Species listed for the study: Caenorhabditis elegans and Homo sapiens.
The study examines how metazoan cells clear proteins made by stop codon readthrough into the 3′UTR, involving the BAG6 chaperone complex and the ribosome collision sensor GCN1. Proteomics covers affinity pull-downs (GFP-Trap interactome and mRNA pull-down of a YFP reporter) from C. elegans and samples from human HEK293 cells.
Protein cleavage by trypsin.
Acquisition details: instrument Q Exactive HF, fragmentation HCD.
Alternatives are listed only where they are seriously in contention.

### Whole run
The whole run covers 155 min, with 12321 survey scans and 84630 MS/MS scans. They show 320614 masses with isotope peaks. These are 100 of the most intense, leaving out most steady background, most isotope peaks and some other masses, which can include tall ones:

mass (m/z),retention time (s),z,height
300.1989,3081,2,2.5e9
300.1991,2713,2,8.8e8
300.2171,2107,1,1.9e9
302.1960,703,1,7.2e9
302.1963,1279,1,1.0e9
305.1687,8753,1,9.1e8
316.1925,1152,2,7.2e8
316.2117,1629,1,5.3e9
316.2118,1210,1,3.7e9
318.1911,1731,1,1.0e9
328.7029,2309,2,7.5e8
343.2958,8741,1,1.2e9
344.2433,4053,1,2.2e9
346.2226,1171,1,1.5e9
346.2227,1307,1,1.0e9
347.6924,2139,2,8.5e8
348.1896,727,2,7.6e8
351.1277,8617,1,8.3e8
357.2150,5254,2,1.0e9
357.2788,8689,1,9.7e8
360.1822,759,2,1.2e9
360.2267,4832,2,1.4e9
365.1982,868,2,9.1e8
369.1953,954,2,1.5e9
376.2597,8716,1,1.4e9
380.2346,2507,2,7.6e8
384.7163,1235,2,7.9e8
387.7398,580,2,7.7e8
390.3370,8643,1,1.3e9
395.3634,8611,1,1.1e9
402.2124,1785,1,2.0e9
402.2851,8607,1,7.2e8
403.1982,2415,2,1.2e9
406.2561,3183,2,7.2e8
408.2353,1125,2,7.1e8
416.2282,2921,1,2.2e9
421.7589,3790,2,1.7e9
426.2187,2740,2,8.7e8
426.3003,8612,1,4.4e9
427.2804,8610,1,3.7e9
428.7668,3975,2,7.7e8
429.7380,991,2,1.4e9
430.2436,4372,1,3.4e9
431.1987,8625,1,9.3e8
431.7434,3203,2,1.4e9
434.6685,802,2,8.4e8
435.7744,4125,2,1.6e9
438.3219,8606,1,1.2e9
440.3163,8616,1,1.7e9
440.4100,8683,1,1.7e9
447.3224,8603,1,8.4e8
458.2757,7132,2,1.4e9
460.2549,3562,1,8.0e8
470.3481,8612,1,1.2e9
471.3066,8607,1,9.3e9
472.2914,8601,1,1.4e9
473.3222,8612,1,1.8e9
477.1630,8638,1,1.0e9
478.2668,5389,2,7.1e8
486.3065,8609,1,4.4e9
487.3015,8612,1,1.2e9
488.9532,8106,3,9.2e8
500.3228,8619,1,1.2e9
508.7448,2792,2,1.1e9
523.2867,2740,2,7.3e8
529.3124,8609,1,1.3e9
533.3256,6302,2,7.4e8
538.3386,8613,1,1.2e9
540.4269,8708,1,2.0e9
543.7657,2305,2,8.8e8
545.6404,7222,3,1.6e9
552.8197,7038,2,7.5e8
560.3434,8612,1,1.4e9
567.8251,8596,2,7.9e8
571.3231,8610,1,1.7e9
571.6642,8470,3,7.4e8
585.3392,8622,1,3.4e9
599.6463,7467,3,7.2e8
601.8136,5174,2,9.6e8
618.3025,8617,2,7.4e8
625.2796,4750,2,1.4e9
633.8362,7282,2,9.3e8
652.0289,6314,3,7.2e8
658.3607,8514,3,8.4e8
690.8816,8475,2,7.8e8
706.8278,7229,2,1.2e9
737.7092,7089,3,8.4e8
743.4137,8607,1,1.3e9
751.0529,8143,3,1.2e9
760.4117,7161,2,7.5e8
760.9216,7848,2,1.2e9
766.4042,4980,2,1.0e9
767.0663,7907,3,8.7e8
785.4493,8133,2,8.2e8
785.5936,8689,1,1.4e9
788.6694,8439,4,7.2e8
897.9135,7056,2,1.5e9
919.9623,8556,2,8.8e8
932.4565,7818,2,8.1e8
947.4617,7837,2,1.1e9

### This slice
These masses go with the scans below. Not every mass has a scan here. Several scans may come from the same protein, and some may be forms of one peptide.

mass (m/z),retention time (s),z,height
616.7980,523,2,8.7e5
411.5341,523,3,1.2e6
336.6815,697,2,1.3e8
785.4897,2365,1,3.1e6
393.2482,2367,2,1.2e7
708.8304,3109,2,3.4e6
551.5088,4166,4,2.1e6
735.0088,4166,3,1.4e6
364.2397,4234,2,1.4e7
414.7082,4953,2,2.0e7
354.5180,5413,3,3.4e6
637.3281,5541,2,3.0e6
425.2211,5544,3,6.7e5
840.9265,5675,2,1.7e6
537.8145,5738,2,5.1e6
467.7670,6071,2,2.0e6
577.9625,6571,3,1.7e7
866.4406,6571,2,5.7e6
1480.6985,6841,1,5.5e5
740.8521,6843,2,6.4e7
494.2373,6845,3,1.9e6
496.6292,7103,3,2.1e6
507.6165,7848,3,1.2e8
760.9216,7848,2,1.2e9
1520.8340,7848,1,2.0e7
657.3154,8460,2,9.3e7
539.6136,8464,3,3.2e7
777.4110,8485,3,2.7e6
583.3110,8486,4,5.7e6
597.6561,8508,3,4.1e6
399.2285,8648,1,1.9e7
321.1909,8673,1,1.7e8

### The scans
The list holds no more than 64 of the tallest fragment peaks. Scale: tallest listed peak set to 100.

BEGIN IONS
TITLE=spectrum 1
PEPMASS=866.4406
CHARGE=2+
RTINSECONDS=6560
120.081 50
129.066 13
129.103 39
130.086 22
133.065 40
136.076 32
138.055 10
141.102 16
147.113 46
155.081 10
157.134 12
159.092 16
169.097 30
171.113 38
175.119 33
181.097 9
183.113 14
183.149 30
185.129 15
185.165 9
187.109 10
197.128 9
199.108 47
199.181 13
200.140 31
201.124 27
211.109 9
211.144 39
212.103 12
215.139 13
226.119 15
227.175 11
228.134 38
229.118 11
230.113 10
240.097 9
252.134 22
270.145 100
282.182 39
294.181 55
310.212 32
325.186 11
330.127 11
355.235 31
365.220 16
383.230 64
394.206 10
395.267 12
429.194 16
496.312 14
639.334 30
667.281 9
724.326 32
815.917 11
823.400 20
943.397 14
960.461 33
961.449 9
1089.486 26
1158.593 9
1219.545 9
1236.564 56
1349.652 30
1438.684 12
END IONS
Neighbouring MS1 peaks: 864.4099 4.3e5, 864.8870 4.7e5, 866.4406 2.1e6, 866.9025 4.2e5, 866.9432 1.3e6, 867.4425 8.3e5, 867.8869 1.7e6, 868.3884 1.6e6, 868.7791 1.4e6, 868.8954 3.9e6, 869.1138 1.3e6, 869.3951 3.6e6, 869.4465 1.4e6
Best candidate: TPALIFEHVNNSDFK
Certainty: 99%
Other candidates: none in contention
Protein: Casein kinase II subunit alpha (kin-3, P18334)
Marked peaks: 120.081 F immonium, 129.103 y1-H2O, 130.086 y1-NH3, 141.102 internal PA-CO, 147.113 y1, 157.134 internal AL-CO, 169.097 internal PA, 171.113 a2, 181.097 b2-H2O, 185.129 internal AL, 199.108 b2, 199.181 internal LI-CO, 227.175 internal LI, 252.134 b3-H2O, 270.145 b3, 282.182 internal PAL, 294.181 y2, 355.235 a4, 365.220 b4-H2O, 383.230 b4, 395.267 internal PALI, 496.312 b5, 724.326 y6, 815.917 y14++, 823.400 y7, 960.461 y8, 1089.486 y9, 1219.545 y10-NH3, 1236.564 y10, 1349.652 y11, 1438.684 b13

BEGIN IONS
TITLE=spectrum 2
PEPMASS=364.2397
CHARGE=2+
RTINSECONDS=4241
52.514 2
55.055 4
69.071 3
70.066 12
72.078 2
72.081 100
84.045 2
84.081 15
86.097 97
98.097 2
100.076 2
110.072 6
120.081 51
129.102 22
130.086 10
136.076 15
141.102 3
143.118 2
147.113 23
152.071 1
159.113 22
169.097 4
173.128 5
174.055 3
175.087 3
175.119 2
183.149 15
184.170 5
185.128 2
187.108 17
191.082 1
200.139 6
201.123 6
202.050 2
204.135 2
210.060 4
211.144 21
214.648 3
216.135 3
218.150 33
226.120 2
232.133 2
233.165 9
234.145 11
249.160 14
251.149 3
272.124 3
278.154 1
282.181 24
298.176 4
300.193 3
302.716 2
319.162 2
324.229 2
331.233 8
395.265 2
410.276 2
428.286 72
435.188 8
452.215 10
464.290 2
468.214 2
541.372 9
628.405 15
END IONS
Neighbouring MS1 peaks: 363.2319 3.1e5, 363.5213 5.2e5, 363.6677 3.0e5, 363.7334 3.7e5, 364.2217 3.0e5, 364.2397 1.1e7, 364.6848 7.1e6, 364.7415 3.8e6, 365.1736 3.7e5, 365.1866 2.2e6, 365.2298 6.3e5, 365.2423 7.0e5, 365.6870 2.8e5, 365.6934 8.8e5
Best candidate: VSIPLAK
Certainty: 98%
Other candidates: none in contention
Protein: Probable protein disulfide-isomerase A4 (C14B9.2, P34329) (or a close relative)
Marked peaks: 70.066 P immonium, 72.081 V immonium, 84.081 K-NH3 immonium, 86.097 L/I immonium, 129.102 y1-H2O, 130.086 y1-NH3, 147.113 y1, 159.113 a2, 169.097 b2-H2O, 183.149 internal IP-CO, 185.128 internal LA, 187.108 b2, 200.139 y2-H2O, 201.123 y2-NH3, 211.144 internal IP, 214.648 y4++, 218.150 y2, 282.181 b3-H2O, 298.176 internal SIP, 300.193 b3, 324.229 internal IPL, 331.233 y3, 395.265 internal IPLA, 410.276 y4-H2O, 428.286 y4, 541.372 y5, 628.405 y6

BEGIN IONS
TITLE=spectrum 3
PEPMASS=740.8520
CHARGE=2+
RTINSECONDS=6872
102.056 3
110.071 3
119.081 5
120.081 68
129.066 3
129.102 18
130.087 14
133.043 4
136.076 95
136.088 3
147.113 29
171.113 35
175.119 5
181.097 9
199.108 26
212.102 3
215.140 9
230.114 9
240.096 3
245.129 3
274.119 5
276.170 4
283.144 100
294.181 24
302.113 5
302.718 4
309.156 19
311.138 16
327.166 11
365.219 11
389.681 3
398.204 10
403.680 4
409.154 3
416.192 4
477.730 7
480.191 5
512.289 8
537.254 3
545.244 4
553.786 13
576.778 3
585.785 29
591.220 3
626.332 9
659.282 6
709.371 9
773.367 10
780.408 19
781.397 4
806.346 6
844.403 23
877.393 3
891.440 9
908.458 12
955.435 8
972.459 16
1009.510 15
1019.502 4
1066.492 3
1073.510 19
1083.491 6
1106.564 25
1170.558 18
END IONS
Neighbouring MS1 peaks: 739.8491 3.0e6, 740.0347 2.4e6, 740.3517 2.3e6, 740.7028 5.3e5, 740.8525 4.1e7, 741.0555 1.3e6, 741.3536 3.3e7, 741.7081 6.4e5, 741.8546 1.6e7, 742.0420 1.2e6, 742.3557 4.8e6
Best candidate: YFPTQAM[+15.9949]NFAFK
Certainty: 99%
Other candidates: none in contention
Protein: ADP/ATP translocase (ant-1.1, O45865)
Marked peaks: 120.081 F immonium, 129.102 y1-H2O, 130.087 y1-NH3, 136.076 Y immonium, 147.113 y1, 171.113 internal PT-CO, 181.097 internal PT-H2O, 199.108 internal PT, 212.102 internal TQ-H2O, 230.114 internal TQ, 245.129 internal FP, 276.170 y2-H2O, 283.144 a2, 294.181 y2, 309.156 internal PTQ-H2O, 311.138 b2, 327.166 internal PTQ, 365.219 y3, 398.204 internal PTQA, 409.154 internal M[+15.9949]NF, 480.191 internal AM[+15.9949]NF, 512.289 y4, 537.254 y9++, 545.244 internal PTQAM[+15.9949], 553.786 y10-CH4SO++, 576.778 y10-H2O++, 585.785 y10++, 626.332 y5, 659.282 internal PTQAM[+15.9949]N, 709.371 y6-CH4SO, 773.367 y6, 780.408 y7-CH4SO, 844.403 y7, 908.458 y8-CH4SO, 955.435 y8-NH3, 972.459 y8, 1009.510 y9-CH4SO, 1073.510 y9, 1106.564 y10-CH4SO, 1170.558 y10

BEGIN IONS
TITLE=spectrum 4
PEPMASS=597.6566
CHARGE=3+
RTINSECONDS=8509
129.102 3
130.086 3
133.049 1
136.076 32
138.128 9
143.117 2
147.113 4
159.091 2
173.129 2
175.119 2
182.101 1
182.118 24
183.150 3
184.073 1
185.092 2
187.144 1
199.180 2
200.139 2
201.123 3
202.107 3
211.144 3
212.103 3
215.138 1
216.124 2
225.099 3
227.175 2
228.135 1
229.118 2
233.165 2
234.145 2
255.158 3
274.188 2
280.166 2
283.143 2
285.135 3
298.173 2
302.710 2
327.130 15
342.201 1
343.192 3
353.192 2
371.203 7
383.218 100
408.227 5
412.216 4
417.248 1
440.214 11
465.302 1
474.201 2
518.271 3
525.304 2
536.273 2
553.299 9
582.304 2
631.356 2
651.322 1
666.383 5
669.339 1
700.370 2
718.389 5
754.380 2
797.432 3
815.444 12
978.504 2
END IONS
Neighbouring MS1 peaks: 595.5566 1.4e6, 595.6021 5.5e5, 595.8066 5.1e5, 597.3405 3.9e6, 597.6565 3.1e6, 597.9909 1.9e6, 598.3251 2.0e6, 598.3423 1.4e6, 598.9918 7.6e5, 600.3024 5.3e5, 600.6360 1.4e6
Best candidate: PNDIIIFYPSLFHSK
Certainty: 99%
Other candidates: none in contention
Protein: Probable protein disulfide-isomerase A4 (C14B9.2, P34329)
Marked peaks: 129.102 y1-H2O, 130.086 y1-NH3, 136.076 Y immonium, 147.113 y1, 212.103 b2, 234.145 y2, 327.130 b3, 342.201 internal DII, 353.192 y3-H2O, 371.203 y3, 408.227 y7++, 412.216 a4, 440.214 b4, 518.271 y4, 525.304 a5, 536.273 b5-NH3, 553.299 b5, 582.304 internal PSLFH, 631.356 y5, 666.383 b6, 669.339 internal PSLFHS, 718.389 y6, 797.432 y7-H2O, 815.444 y7, 978.504 y8

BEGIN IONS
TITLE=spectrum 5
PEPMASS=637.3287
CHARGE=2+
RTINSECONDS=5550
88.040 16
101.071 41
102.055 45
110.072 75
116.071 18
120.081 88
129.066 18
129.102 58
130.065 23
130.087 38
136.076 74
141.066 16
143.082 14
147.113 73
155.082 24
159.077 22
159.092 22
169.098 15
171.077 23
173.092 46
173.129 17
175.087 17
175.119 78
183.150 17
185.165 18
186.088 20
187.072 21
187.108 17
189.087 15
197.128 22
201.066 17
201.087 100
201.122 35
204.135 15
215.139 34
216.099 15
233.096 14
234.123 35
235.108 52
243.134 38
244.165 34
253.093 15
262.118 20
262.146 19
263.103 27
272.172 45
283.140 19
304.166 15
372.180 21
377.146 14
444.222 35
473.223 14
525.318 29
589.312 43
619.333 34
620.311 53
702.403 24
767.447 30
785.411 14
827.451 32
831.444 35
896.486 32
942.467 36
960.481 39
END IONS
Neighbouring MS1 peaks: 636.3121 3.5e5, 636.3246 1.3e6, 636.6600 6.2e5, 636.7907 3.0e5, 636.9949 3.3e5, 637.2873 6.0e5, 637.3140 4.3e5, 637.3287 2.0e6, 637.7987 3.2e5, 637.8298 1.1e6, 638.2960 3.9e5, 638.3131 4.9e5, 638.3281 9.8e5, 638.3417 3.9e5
Best candidate: AEIEEIAM[+15.9949]VPR
Certainty: 99%
Other candidates: none in contention
Protein: DNA-directed RNA polymerase II subunit RPB1 (ama-1, P16356)
Marked peaks: 102.055 E immonium, 173.092 a2, 175.119 y1, 201.087 b2, 272.172 y2, 525.318 y5-CH4SO, 589.312 y5, 702.403 y6, 767.447 y7-CH4SO, 831.444 y7, 896.486 y8-CH4SO, 942.467 y8-H2O, 960.481 y8

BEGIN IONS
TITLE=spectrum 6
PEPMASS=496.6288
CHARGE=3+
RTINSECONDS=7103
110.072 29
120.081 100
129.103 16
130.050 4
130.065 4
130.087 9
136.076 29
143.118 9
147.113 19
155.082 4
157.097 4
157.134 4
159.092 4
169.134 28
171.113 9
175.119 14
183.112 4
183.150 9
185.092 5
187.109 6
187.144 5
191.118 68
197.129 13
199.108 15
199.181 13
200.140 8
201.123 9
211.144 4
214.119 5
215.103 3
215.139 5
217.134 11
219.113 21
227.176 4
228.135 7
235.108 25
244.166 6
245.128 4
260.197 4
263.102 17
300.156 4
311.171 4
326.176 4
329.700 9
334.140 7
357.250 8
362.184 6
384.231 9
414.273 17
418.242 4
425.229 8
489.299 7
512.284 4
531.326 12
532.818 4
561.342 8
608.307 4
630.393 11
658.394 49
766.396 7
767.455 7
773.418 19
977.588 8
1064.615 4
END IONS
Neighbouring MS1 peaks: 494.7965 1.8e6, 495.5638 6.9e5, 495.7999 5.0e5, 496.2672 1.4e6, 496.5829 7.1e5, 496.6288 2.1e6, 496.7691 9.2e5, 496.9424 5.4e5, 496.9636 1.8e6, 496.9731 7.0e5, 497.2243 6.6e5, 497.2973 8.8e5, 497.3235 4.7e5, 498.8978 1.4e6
Best candidate: PVNLSPLHVISGVR
Certainty: 99%
Other candidates: none in contention
Protein: DNA-directed RNA polymerase II subunit RPB1 (ama-1, P16356)
Marked peaks: 110.072 H immonium, 169.134 a2, 175.119 y1, 197.129 b2, 311.171 b3, 384.231 y7++, 418.242 y4, 489.299 y9++, 531.326 y5, 532.818 y10++, 630.393 y6, 767.455 y7, 977.588 y9, 1064.615 y10

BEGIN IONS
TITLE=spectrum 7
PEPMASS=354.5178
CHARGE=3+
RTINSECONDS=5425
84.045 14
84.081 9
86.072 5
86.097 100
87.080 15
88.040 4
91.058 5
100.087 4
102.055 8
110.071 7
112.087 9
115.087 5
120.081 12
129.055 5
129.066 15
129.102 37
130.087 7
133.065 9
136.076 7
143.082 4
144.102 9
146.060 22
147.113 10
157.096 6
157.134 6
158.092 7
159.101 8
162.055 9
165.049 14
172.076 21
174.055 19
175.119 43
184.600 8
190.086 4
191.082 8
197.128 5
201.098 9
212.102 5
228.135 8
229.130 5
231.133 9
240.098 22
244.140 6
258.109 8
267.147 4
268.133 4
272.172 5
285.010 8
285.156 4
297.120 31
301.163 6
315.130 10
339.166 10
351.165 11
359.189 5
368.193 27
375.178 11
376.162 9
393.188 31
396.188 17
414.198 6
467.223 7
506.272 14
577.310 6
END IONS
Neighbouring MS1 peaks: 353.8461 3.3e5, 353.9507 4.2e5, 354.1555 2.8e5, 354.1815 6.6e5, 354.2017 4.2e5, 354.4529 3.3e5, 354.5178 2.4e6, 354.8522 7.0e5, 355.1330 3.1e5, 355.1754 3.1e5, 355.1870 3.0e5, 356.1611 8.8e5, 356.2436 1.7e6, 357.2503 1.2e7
Best candidate: EQGVAALW[+31.9898]R
Certainty: 90%
Other candidates: none in contention
Protein: ADP/ATP translocase (ant-1.1, O45865)
Marked peaks: 84.045 E-H2O immonium, 86.097 L/I immonium, 102.055 a1, 112.087 R-NH3 immonium, 115.087 internal AA-CO, 129.102 internal GV-CO, 143.082 internal AA, 157.096 internal GV, 158.092 y1-NH3, 175.119 y1, 228.135 internal GVA, 240.098 b2-H2O, 258.109 b2, 285.156 internal QGV, 297.120 b3-H2O, 315.130 b3, 375.178 y2-H2O, 376.162 y2-NH3, 393.188 y2, 396.188 b4-H2O, 414.198 b4, 467.223 b5-H2O, 506.272 y3, 577.310 y4

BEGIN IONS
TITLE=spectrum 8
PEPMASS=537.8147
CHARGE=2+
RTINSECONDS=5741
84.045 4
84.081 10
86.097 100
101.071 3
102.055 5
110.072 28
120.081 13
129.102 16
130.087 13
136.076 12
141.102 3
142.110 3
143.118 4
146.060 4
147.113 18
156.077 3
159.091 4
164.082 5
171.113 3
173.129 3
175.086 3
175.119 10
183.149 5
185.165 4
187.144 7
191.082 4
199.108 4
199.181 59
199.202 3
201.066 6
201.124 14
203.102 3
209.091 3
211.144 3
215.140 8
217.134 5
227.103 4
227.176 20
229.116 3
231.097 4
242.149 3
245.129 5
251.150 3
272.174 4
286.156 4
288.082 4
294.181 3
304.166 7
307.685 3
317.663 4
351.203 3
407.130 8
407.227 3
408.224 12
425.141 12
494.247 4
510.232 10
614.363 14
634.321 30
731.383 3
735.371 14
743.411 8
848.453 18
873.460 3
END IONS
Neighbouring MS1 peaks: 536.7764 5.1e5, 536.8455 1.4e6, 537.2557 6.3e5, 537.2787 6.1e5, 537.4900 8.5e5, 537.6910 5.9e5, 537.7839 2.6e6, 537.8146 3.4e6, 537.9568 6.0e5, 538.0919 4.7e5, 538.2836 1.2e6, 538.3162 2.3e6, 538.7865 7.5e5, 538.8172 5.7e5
Best candidate: IIITPEGGFK
Certainty: 99%
Other candidates: none in contention
Protein: DNA-directed RNA polymerase II subunit RPB1 (ama-1, P16356)
Marked peaks: 84.045 E-H2O immonium, 84.081 K-NH3 immonium, 86.097 L/I immonium, 102.055 E immonium, 120.081 F immonium, 129.102 y1-H2O, 130.087 y1-NH3, 147.113 y1, 171.113 internal TP-CO, 187.144 internal IT-CO, 199.108 internal TP, 199.181 a2, 209.091 internal PE-H2O, 215.140 internal IT, 227.103 internal PE, 227.176 b2, 294.181 y2, 317.663 y6++, 351.203 y3, 408.224 y4, 634.321 y6, 735.371 y7, 848.453 y8

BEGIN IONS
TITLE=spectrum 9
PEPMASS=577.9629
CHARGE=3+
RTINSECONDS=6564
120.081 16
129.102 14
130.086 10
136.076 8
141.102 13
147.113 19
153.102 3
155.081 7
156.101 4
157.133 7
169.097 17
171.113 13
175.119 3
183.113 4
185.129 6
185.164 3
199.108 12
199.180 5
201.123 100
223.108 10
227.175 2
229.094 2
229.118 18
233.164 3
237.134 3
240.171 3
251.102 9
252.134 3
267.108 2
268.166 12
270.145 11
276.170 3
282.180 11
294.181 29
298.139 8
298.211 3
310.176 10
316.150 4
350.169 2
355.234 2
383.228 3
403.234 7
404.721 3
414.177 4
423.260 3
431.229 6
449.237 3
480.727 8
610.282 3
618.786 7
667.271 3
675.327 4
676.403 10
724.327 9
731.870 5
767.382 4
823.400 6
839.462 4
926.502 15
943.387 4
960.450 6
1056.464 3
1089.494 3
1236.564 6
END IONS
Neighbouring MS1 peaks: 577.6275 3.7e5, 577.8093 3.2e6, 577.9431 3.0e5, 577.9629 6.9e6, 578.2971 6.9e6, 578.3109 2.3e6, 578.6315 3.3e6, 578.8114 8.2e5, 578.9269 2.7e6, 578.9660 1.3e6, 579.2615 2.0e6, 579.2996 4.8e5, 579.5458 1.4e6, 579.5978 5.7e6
The same neutral mass as scan 1, in a different charge state and at about the same time. Recurring here: scan 1's b4, y1, y2, y6, y7, y8, y9 and y10.
Best candidate: TPALIFEHVNNSDFK
Certainty: 99%
Other candidates: none in contention
Protein: Casein kinase II subunit alpha (kin-3, P18334)
Marked peaks: 120.081 F immonium, 129.102 y1-H2O, 130.086 y1-NH3, 147.113 y1, 171.113 a2, 199.108 b2, 252.134 b3-H2O, 270.145 b3, 276.170 y2-H2O, 282.180 internal PAL, 294.181 y2, 298.211 internal ALI, 355.234 a4, 383.228 b4, 414.177 internal FEH, 480.727 y8++, 610.282 y5, 618.786 y10++, 675.327 y11++, 724.327 y6, 731.870 y12++, 767.382 y13++, 823.400 y7, 960.450 y8, 1089.494 y9, 1236.564 y10

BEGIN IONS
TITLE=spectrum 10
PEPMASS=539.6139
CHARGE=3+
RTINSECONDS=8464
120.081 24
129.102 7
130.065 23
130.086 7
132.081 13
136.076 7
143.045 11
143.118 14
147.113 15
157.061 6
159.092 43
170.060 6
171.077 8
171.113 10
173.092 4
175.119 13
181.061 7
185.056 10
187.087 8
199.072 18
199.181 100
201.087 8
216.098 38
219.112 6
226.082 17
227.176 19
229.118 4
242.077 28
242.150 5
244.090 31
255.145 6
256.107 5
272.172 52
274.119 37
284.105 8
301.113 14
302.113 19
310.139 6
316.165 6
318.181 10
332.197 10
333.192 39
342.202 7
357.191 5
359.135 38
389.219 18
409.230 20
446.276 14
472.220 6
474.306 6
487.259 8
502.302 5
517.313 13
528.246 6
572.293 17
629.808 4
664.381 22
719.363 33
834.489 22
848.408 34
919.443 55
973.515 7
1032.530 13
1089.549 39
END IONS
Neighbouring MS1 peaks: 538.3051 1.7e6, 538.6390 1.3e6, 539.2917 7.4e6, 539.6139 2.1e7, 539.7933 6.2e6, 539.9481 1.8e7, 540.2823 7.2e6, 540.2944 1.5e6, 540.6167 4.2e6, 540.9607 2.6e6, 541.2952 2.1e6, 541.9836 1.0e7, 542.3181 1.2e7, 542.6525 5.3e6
Best candidate: LIDWGLAEFYHPR
Certainty: 99%
Other candidates: none in contention
Protein: Casein kinase II subunit alpha (kin-3, P18334)
Marked peaks: 120.081 F immonium, 136.076 Y immonium, 143.118 internal GL-CO, 159.092 W immonium, 171.113 internal GL, 173.092 internal AE-CO, 175.119 y1, 199.181 a2, 201.087 internal AE, 227.176 b2, 229.118 internal ID, 242.150 internal GLA, 255.145 y2-NH3, 272.172 y2, 274.119 internal DW-CO, 302.113 internal DW, 342.202 b3, 357.191 internal WGL, 359.135 internal DWG, 409.230 y3, 472.220 internal IDWG, 572.293 y4, 629.808 y10-NH3++, 719.363 y5, 848.408 y6, 919.443 y7, 1032.530 y8, 1089.549 y9

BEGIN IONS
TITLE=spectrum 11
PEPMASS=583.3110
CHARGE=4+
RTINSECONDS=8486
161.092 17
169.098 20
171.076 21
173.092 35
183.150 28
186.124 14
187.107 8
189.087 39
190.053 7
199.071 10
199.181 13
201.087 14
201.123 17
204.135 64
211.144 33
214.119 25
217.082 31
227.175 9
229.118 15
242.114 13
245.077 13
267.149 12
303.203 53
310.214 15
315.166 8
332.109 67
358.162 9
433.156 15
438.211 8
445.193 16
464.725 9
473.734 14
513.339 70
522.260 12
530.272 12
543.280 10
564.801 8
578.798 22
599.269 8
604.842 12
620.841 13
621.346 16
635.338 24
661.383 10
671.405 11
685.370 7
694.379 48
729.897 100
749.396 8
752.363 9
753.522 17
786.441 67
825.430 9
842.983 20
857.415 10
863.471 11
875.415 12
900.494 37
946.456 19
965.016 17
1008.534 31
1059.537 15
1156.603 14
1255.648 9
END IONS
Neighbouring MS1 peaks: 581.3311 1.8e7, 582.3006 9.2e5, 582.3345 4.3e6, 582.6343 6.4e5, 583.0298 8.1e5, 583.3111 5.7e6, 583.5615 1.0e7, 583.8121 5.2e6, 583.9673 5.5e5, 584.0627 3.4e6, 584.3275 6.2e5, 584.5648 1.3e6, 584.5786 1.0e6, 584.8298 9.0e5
Best candidate: AAATSEDLLAFFREHSAPLVGK
Certainty: 99%
Other candidates: none in contention
Protein: Probable protein disulfide-isomerase A4 (C14B9.2, P34329)
Marked peaks: 161.092 internal TS-CO, 169.098 internal AP, 171.076 internal TS-H2O, 173.092 internal AT, 183.150 internal PL-CO, 186.124 a3, 187.107 y2-NH3, 189.087 internal TS, 199.071 internal SE-H2O, 199.181 internal LL-CO, 201.123 internal DL-CO, 204.135 y2, 211.144 internal PL, 214.119 b3, 217.082 internal SE, 227.175 internal LL, 229.118 internal DL, 245.077 internal ED, 303.203 y3, 310.214 internal PLV, 315.166 b4, 332.109 internal SED, 358.162 internal EDL, 433.156 internal TSED, 445.193 internal SEDL, 513.339 y5, 620.841 y11++, 621.346 y11++ 13C, 671.405 y7, 685.370 y12-H2O++, 694.379 y12++, 729.897 y13++, 786.441 y14++, 842.983 y15++, 900.494 y16++, 965.016 y17++, 1008.534 y18++

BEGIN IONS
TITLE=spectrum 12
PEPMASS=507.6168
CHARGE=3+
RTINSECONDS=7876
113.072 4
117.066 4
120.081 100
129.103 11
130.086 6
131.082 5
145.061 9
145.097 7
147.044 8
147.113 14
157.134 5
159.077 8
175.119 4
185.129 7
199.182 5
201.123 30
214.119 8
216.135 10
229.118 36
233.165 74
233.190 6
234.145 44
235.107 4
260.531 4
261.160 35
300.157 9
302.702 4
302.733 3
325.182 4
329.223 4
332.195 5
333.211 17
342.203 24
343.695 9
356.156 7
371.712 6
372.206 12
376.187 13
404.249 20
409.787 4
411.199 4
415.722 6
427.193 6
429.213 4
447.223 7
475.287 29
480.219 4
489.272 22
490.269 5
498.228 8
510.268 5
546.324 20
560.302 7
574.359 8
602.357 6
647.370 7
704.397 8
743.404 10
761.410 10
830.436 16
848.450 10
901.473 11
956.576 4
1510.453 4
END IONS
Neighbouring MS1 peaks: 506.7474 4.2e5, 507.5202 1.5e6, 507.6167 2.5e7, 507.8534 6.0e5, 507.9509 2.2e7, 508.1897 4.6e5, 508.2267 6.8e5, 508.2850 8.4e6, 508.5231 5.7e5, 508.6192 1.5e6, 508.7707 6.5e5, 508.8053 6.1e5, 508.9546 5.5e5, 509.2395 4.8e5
Best candidate: FLIDLASGGTAAAVSK
Certainty: 99%
Other candidates: none in contention
Protein: ADP/ATP translocase (ant-1.1, O45865)
Marked peaks: 117.066 internal SG-CO, 120.081 F immonium, 129.103 y1-H2O, 130.086 y1-NH3, 131.082 internal AS-CO, 145.061 internal SG, 147.113 y1, 157.134 internal LA-CO, 159.077 internal AS, 185.129 internal LA, 201.123 internal ID-CO, 214.119 internal AAA, 216.135 y2-H2O, 229.118 internal ID, 233.165 a2, 234.145 y2, 261.160 b2, 300.157 internal DLA, 333.211 y3, 342.203 internal LID, 343.695 y8-H2O++, 372.206 y9-H2O++, 404.249 y4, 415.722 y10-H2O++, 475.287 y5, 489.272 b4, 546.324 y6, 574.359 a5, 602.357 b5, 647.370 y7, 704.397 y8, 743.404 y9-H2O, 761.410 y9, 830.436 y10-H2O, 848.450 y10, 901.473 y11-H2O

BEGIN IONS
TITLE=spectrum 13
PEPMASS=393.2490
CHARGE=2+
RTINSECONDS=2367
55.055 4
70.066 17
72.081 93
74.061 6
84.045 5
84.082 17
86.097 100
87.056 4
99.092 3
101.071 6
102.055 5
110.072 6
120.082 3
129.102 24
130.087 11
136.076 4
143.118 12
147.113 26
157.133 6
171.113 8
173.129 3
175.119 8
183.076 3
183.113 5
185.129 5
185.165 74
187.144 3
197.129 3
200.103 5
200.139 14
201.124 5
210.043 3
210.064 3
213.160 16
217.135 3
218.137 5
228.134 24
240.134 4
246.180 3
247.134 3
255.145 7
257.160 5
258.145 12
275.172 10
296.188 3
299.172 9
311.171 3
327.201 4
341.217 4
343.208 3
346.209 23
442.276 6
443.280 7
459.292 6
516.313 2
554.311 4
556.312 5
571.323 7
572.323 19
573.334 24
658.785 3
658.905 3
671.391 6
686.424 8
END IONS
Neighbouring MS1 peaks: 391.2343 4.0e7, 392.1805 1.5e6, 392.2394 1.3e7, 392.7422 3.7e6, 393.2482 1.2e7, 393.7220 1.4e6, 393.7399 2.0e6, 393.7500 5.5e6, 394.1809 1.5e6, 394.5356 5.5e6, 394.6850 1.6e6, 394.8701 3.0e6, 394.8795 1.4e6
Best candidate: VLNIAQK
Certainty: 99%
Other candidates: none in contention
Protein: Probable protein disulfide-isomerase A4 (C14B9.2, P34329)
Marked peaks: 72.081 V immonium, 84.045 Q-NH3 immonium, 84.082 K-NH3 immonium, 86.097 L/I immonium, 87.056 N immonium, 101.071 Q immonium, 129.102 y1-H2O, 130.087 y1-NH3, 147.113 y1, 157.133 internal IA-CO, 185.129 internal IA, 185.165 a2, 200.103 internal AQ, 200.139 internal LN-CO, 213.160 b2, 228.134 internal LN, 257.160 y2-H2O, 258.145 y2-NH3, 275.172 y2, 299.172 internal NIA, 327.201 b3, 341.217 internal LNI, 346.209 y3, 459.292 y4, 556.312 y5-NH3, 573.334 y5, 686.424 y6

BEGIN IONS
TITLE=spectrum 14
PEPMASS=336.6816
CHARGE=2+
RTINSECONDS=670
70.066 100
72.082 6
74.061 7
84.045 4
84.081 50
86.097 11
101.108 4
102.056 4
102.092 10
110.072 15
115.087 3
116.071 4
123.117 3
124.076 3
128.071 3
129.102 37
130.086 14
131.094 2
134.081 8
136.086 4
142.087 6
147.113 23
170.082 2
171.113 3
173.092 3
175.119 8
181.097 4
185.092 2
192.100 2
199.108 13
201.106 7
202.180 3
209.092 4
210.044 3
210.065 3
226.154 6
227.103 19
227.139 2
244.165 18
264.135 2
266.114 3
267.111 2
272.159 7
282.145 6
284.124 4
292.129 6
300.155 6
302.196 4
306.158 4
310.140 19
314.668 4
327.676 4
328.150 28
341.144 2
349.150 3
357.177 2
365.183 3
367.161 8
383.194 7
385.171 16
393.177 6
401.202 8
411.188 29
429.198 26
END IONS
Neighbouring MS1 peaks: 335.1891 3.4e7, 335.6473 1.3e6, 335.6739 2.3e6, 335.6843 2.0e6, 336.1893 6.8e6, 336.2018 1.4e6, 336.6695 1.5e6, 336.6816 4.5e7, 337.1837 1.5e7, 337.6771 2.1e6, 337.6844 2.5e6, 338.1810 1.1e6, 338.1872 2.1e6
Best candidate: unknown

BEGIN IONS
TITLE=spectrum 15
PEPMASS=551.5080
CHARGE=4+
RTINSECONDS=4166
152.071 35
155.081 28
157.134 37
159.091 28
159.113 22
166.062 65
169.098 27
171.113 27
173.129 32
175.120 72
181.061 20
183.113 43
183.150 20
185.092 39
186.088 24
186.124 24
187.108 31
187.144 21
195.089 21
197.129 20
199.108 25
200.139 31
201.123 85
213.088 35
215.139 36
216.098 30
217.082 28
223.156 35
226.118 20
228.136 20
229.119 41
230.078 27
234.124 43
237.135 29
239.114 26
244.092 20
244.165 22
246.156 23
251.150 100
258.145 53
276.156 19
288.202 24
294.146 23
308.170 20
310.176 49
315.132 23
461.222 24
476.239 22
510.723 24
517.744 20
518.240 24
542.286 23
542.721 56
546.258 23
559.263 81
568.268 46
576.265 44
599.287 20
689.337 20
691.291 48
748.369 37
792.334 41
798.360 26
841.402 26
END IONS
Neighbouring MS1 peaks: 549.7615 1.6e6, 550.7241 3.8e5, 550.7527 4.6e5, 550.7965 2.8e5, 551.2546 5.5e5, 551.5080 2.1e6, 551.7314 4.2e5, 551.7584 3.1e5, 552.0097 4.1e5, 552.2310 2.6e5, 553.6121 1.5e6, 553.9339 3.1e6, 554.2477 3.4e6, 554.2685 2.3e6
Best candidate: IHGGFGNDVHTIYTDDNAEK
Certainty: 90%
Other candidates: none in contention
Protein: DNA-directed RNA polymerase II subunit RPB1 (ama-1, P16356)
Marked peaks: 223.156 a2, 251.150 b2, 258.145 y2-H2O, 276.156 y2, 308.170 b3, 315.132 internal NAE, 517.744 b10++, 559.263 b11-H2O++, 568.268 b11++, 576.265 y5, 691.291 y6, 792.334 y7, 798.360 b8

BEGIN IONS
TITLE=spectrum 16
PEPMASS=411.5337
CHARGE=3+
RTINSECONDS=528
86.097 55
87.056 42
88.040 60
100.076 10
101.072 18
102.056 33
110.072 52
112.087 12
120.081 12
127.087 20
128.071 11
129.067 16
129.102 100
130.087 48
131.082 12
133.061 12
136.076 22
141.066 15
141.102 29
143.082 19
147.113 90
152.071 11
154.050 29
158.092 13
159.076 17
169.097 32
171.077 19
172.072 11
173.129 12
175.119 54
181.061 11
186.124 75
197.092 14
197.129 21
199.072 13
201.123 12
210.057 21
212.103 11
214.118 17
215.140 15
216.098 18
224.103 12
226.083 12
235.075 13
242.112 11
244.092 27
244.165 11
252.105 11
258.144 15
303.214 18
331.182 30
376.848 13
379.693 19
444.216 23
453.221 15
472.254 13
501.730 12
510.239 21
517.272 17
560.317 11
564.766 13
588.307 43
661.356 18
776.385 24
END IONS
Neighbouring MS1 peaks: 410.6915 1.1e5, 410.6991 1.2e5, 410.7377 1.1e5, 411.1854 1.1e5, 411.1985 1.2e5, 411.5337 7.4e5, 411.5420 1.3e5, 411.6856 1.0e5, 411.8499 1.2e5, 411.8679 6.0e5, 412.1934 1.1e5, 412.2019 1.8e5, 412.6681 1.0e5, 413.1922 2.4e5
Best candidate: NVNEDTQERK
Certainty: 99%
Other candidates: none in contention
Protein: DNA-directed RNA polymerase II subunit RPB1 (ama-1, P16356)
Marked peaks: 87.056 a1, 88.040 D immonium, 101.072 Q immonium, 102.056 E immonium, 112.087 R-NH3 immonium, 129.102 y1-H2O, 130.087 y1-NH3, 147.113 y1, 186.124 a2, 197.092 b2-NH3, 214.118 b2, 303.214 y2, 331.182 y5++, 379.693 y6-H2O++, 444.216 y7-H2O++, 453.221 y7++, 501.730 y8-NH3++, 510.239 y8++, 560.317 y4, 661.356 y5, 776.385 y6

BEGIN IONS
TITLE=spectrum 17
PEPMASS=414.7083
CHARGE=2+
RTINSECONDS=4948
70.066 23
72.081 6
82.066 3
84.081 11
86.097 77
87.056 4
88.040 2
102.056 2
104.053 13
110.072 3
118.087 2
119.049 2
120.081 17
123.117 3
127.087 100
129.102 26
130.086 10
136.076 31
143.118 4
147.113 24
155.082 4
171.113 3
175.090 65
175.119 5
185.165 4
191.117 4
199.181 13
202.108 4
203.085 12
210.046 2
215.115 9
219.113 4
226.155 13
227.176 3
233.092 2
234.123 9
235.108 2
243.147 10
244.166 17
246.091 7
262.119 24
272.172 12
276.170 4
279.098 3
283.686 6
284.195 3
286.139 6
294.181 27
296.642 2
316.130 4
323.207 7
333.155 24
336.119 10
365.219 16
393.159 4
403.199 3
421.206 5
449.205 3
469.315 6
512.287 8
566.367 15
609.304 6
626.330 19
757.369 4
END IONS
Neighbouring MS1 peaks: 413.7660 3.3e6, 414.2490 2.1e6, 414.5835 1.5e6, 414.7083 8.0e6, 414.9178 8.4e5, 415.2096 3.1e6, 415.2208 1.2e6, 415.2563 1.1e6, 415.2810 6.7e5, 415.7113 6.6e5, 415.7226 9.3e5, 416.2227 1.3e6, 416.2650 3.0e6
Relative to scan 3, this peptide measures about 652.29 Da lighter. The peaks in common include that scan's y1, y2, y3, y4 and y5.
Best candidate: AMNFAFK
Certainty: 99%
Other candidates: none in contention
Protein: ADP/ATP translocase (ant-1.1, O45865)
Marked peaks: 84.081 K-NH3 immonium, 87.056 N immonium, 104.053 M immonium, 120.081 F immonium, 129.102 y1-H2O, 130.086 y1-NH3, 147.113 y1, 175.090 a2, 203.085 b2, 276.170 y2-H2O, 294.181 y2, 333.155 internal NFA, 365.219 y3, 393.159 internal MNF, 512.287 y4, 609.304 y5-NH3, 626.330 y5, 757.369 y6

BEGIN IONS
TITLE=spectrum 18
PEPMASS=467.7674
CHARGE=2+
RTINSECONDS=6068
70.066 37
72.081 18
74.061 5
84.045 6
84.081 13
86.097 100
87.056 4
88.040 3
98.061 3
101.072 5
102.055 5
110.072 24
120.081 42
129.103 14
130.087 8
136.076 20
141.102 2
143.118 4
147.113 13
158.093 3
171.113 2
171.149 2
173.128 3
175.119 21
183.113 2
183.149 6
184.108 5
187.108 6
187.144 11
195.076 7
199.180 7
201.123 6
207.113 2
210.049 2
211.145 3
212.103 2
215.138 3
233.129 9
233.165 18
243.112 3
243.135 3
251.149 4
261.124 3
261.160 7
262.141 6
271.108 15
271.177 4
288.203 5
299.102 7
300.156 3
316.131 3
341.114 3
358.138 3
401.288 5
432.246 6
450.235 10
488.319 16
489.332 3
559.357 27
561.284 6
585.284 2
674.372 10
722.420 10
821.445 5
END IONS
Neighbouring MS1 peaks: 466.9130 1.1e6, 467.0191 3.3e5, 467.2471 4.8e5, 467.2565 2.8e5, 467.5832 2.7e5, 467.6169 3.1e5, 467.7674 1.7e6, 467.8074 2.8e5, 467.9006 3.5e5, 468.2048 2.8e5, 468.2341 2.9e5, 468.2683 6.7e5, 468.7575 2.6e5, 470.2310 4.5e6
Best candidate: IFLEGLDK
Certainty: 90%
Other candidates: none in contention
Protein: ADP/ATP translocase (ant-1.1, O45865)
Marked peaks: 84.045 E-H2O immonium, 84.081 K-NH3 immonium, 86.097 L/I immonium, 88.040 D immonium, 102.055 E immonium, 120.081 F immonium, 129.103 y1-H2O, 130.087 y1-NH3, 147.113 y1, 233.165 a2, 261.160 b2, 262.141 y2, 300.156 internal LEG, 432.246 y4, 561.284 y5, 674.372 y6, 821.445 y7

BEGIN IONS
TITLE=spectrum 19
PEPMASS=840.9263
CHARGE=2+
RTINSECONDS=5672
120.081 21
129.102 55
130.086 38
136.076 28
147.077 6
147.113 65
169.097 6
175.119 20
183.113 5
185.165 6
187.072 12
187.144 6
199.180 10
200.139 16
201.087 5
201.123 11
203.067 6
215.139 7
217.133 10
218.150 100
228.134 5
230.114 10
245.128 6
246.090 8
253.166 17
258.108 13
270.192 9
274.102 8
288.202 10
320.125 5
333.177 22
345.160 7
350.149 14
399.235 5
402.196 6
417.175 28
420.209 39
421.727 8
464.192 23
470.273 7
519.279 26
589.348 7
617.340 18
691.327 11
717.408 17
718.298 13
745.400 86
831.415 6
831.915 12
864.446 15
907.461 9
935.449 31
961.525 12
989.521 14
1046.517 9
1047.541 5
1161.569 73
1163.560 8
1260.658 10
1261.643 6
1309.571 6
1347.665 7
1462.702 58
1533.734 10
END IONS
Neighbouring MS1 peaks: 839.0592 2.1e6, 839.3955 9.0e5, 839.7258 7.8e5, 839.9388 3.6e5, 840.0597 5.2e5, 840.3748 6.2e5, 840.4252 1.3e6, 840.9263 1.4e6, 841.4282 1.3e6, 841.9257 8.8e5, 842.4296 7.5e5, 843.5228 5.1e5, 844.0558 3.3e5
Best candidate: LREAFQPFGDVSDAK via the M+1 peak
Certainty: 99%
Other candidates: none in contention
Protein: Cytotoxic granule-associated RNA binding protein tiar-1 (tiar-1, Q95QV8)
Marked peaks: 120.081 F immonium, 129.102 y1-H2O, 130.086 y1-NH3, 147.113 y1, 187.072 internal DA, 200.139 y2-H2O, 201.087 internal EA, 201.123 y2-NH3, 203.067 internal SD, 217.133 internal PF-CO, 218.150 y2, 245.128 internal PF, 253.166 b2-NH3, 270.192 b2, 274.102 internal SDA, 320.125 internal FGD, 333.177 y3, 399.235 b3, 402.196 y4-H2O, 417.175 internal PFGD, 420.209 y4, 421.727 b7++, 470.273 b4, 519.279 y5, 589.348 a5, 617.340 b5, 691.327 y7, 717.408 a6, 745.400 b6, 831.415 precursor-H2O++, 831.915 precursor-NH3++, 935.449 y9, 961.525 a8, 989.521 b8, 1161.569 b10, 1347.665 b12, 1462.702 b13, 1533.734 b14

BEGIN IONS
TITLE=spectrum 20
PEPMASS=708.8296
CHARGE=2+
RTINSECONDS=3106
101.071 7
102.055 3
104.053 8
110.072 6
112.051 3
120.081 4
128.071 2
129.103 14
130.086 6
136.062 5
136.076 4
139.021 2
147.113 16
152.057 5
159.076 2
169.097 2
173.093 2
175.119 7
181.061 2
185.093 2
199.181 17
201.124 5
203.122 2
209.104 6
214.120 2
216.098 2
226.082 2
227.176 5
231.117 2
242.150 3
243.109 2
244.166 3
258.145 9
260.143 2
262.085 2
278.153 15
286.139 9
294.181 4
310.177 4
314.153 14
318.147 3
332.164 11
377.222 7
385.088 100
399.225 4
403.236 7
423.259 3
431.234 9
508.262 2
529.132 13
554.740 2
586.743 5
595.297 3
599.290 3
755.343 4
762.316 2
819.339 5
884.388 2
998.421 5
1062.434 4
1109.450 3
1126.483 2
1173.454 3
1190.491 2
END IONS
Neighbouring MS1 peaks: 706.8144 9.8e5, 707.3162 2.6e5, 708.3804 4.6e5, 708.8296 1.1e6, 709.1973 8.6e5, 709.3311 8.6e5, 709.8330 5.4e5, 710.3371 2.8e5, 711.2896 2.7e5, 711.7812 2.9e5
Best candidate: IIQNEGM[+31.9898]SAM[+15.9949]FK
Certainty: 90%
Other candidates: none in contention
Protein: ADP/ATP translocase (ant-1.1, O45865)
Marked peaks: 101.071 Q immonium, 102.055 E immonium, 104.053 M immonium, 120.081 F immonium, 129.103 y1-H2O, 130.086 y1-NH3, 147.113 y1, 199.181 a2, 227.176 b2, 294.181 y2, 377.222 y3-CH4SO, 586.743 y10-H2O++, 599.290 y5, 755.343 y7-CH4SO, 762.316 y6, 819.339 y7, 884.388 y8-CH4SO, 998.421 y9-CH4SO, 1062.434 y9, 1126.483 y10-CH4SO, 1173.454 y10-NH3, 1190.491 y10

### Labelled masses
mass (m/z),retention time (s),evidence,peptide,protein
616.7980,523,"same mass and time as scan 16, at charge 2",NVNEDTQERK,ama-1
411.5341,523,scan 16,NVNEDTQERK,ama-1
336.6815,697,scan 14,not assigned,-
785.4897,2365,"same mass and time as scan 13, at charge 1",VLNIAQK,C14B9.2
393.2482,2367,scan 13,VLNIAQK,C14B9.2
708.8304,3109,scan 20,IIQNEGM[+31.9898]SAM[+15.9949]FK,ant-1.1
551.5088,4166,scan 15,IHGGFGNDVHTIYTDDNAEK,ama-1
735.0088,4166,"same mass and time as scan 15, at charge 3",IHGGFGNDVHTIYTDDNAEK,ama-1
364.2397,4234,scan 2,VSIPLAK,C14B9.2 (or a close relative)
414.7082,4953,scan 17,AMNFAFK,ant-1.1
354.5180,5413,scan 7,EQGVAALW[+31.9898]R,ant-1.1
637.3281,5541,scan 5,AEIEEIAM[+15.9949]VPR,ama-1
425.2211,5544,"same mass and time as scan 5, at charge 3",AEIEEIAM[+15.9949]VPR,ama-1
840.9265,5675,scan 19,LREAFQPFGDVSDAK via the M+1 peak,tiar-1
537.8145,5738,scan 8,IIITPEGGFK,ama-1
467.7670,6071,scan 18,IFLEGLDK,ant-1.1
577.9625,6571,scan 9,TPALIFEHVNNSDFK,kin-3
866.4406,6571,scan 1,TPALIFEHVNNSDFK,kin-3
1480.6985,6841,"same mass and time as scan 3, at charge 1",YFPTQAM[+15.9949]NFAFK,ant-1.1
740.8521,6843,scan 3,YFPTQAM[+15.9949]NFAFK,ant-1.1
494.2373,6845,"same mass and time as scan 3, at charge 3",YFPTQAM[+15.9949]NFAFK,ant-1.1
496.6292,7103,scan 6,PVNLSPLHVISGVR,ama-1
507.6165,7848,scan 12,FLIDLASGGTAAAVSK,ant-1.1
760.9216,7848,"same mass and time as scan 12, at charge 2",FLIDLASGGTAAAVSK,ant-1.1
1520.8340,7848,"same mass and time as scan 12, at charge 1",FLIDLASGGTAAAVSK,ant-1.1
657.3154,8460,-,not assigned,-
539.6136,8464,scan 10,LIDWGLAEFYHPR,kin-3
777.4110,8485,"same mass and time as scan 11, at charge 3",AAATSEDLLAFFREHSAPLVGK,C14B9.2
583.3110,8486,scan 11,AAATSEDLLAFFREHSAPLVGK,C14B9.2
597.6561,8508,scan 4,PNDIIIFYPSLFHSK,C14B9.2
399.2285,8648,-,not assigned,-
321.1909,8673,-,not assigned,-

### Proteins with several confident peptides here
- Scans 1, 9 and 10: 2 peptides of Casein kinase II subunit alpha (kin-3, P18334). These scans cover residues 107-121 and 172-184 of its 360 residues.
- Scans 2, 4, 11 and 13: 4 peptides of Probable protein disulfide-isomerase A4 (C14B9.2, P34329). These scans cover residues 82-88, 322-336, 347-368 and 407-413 of its 618 residues. 1 of the peptides could also come from a close relative.
- Scans 3, 7, 12, 17, 18 and 20: 6 peptides of ADP/ATP translocase (ant-1.1, O45865). These scans cover residues 12-27, 68-76, 85-96, 102-109 and 263-274 of its 300 residues.
- Scans 5, 6, 8, 15 and 16: 5 peptides of DNA-directed RNA polymerase II subunit RPB1 (ama-1, P16356). These scans cover residues 198-207, 507-517, 995-1008, 1229-1248 and 1312-1321 of its 1856 residues.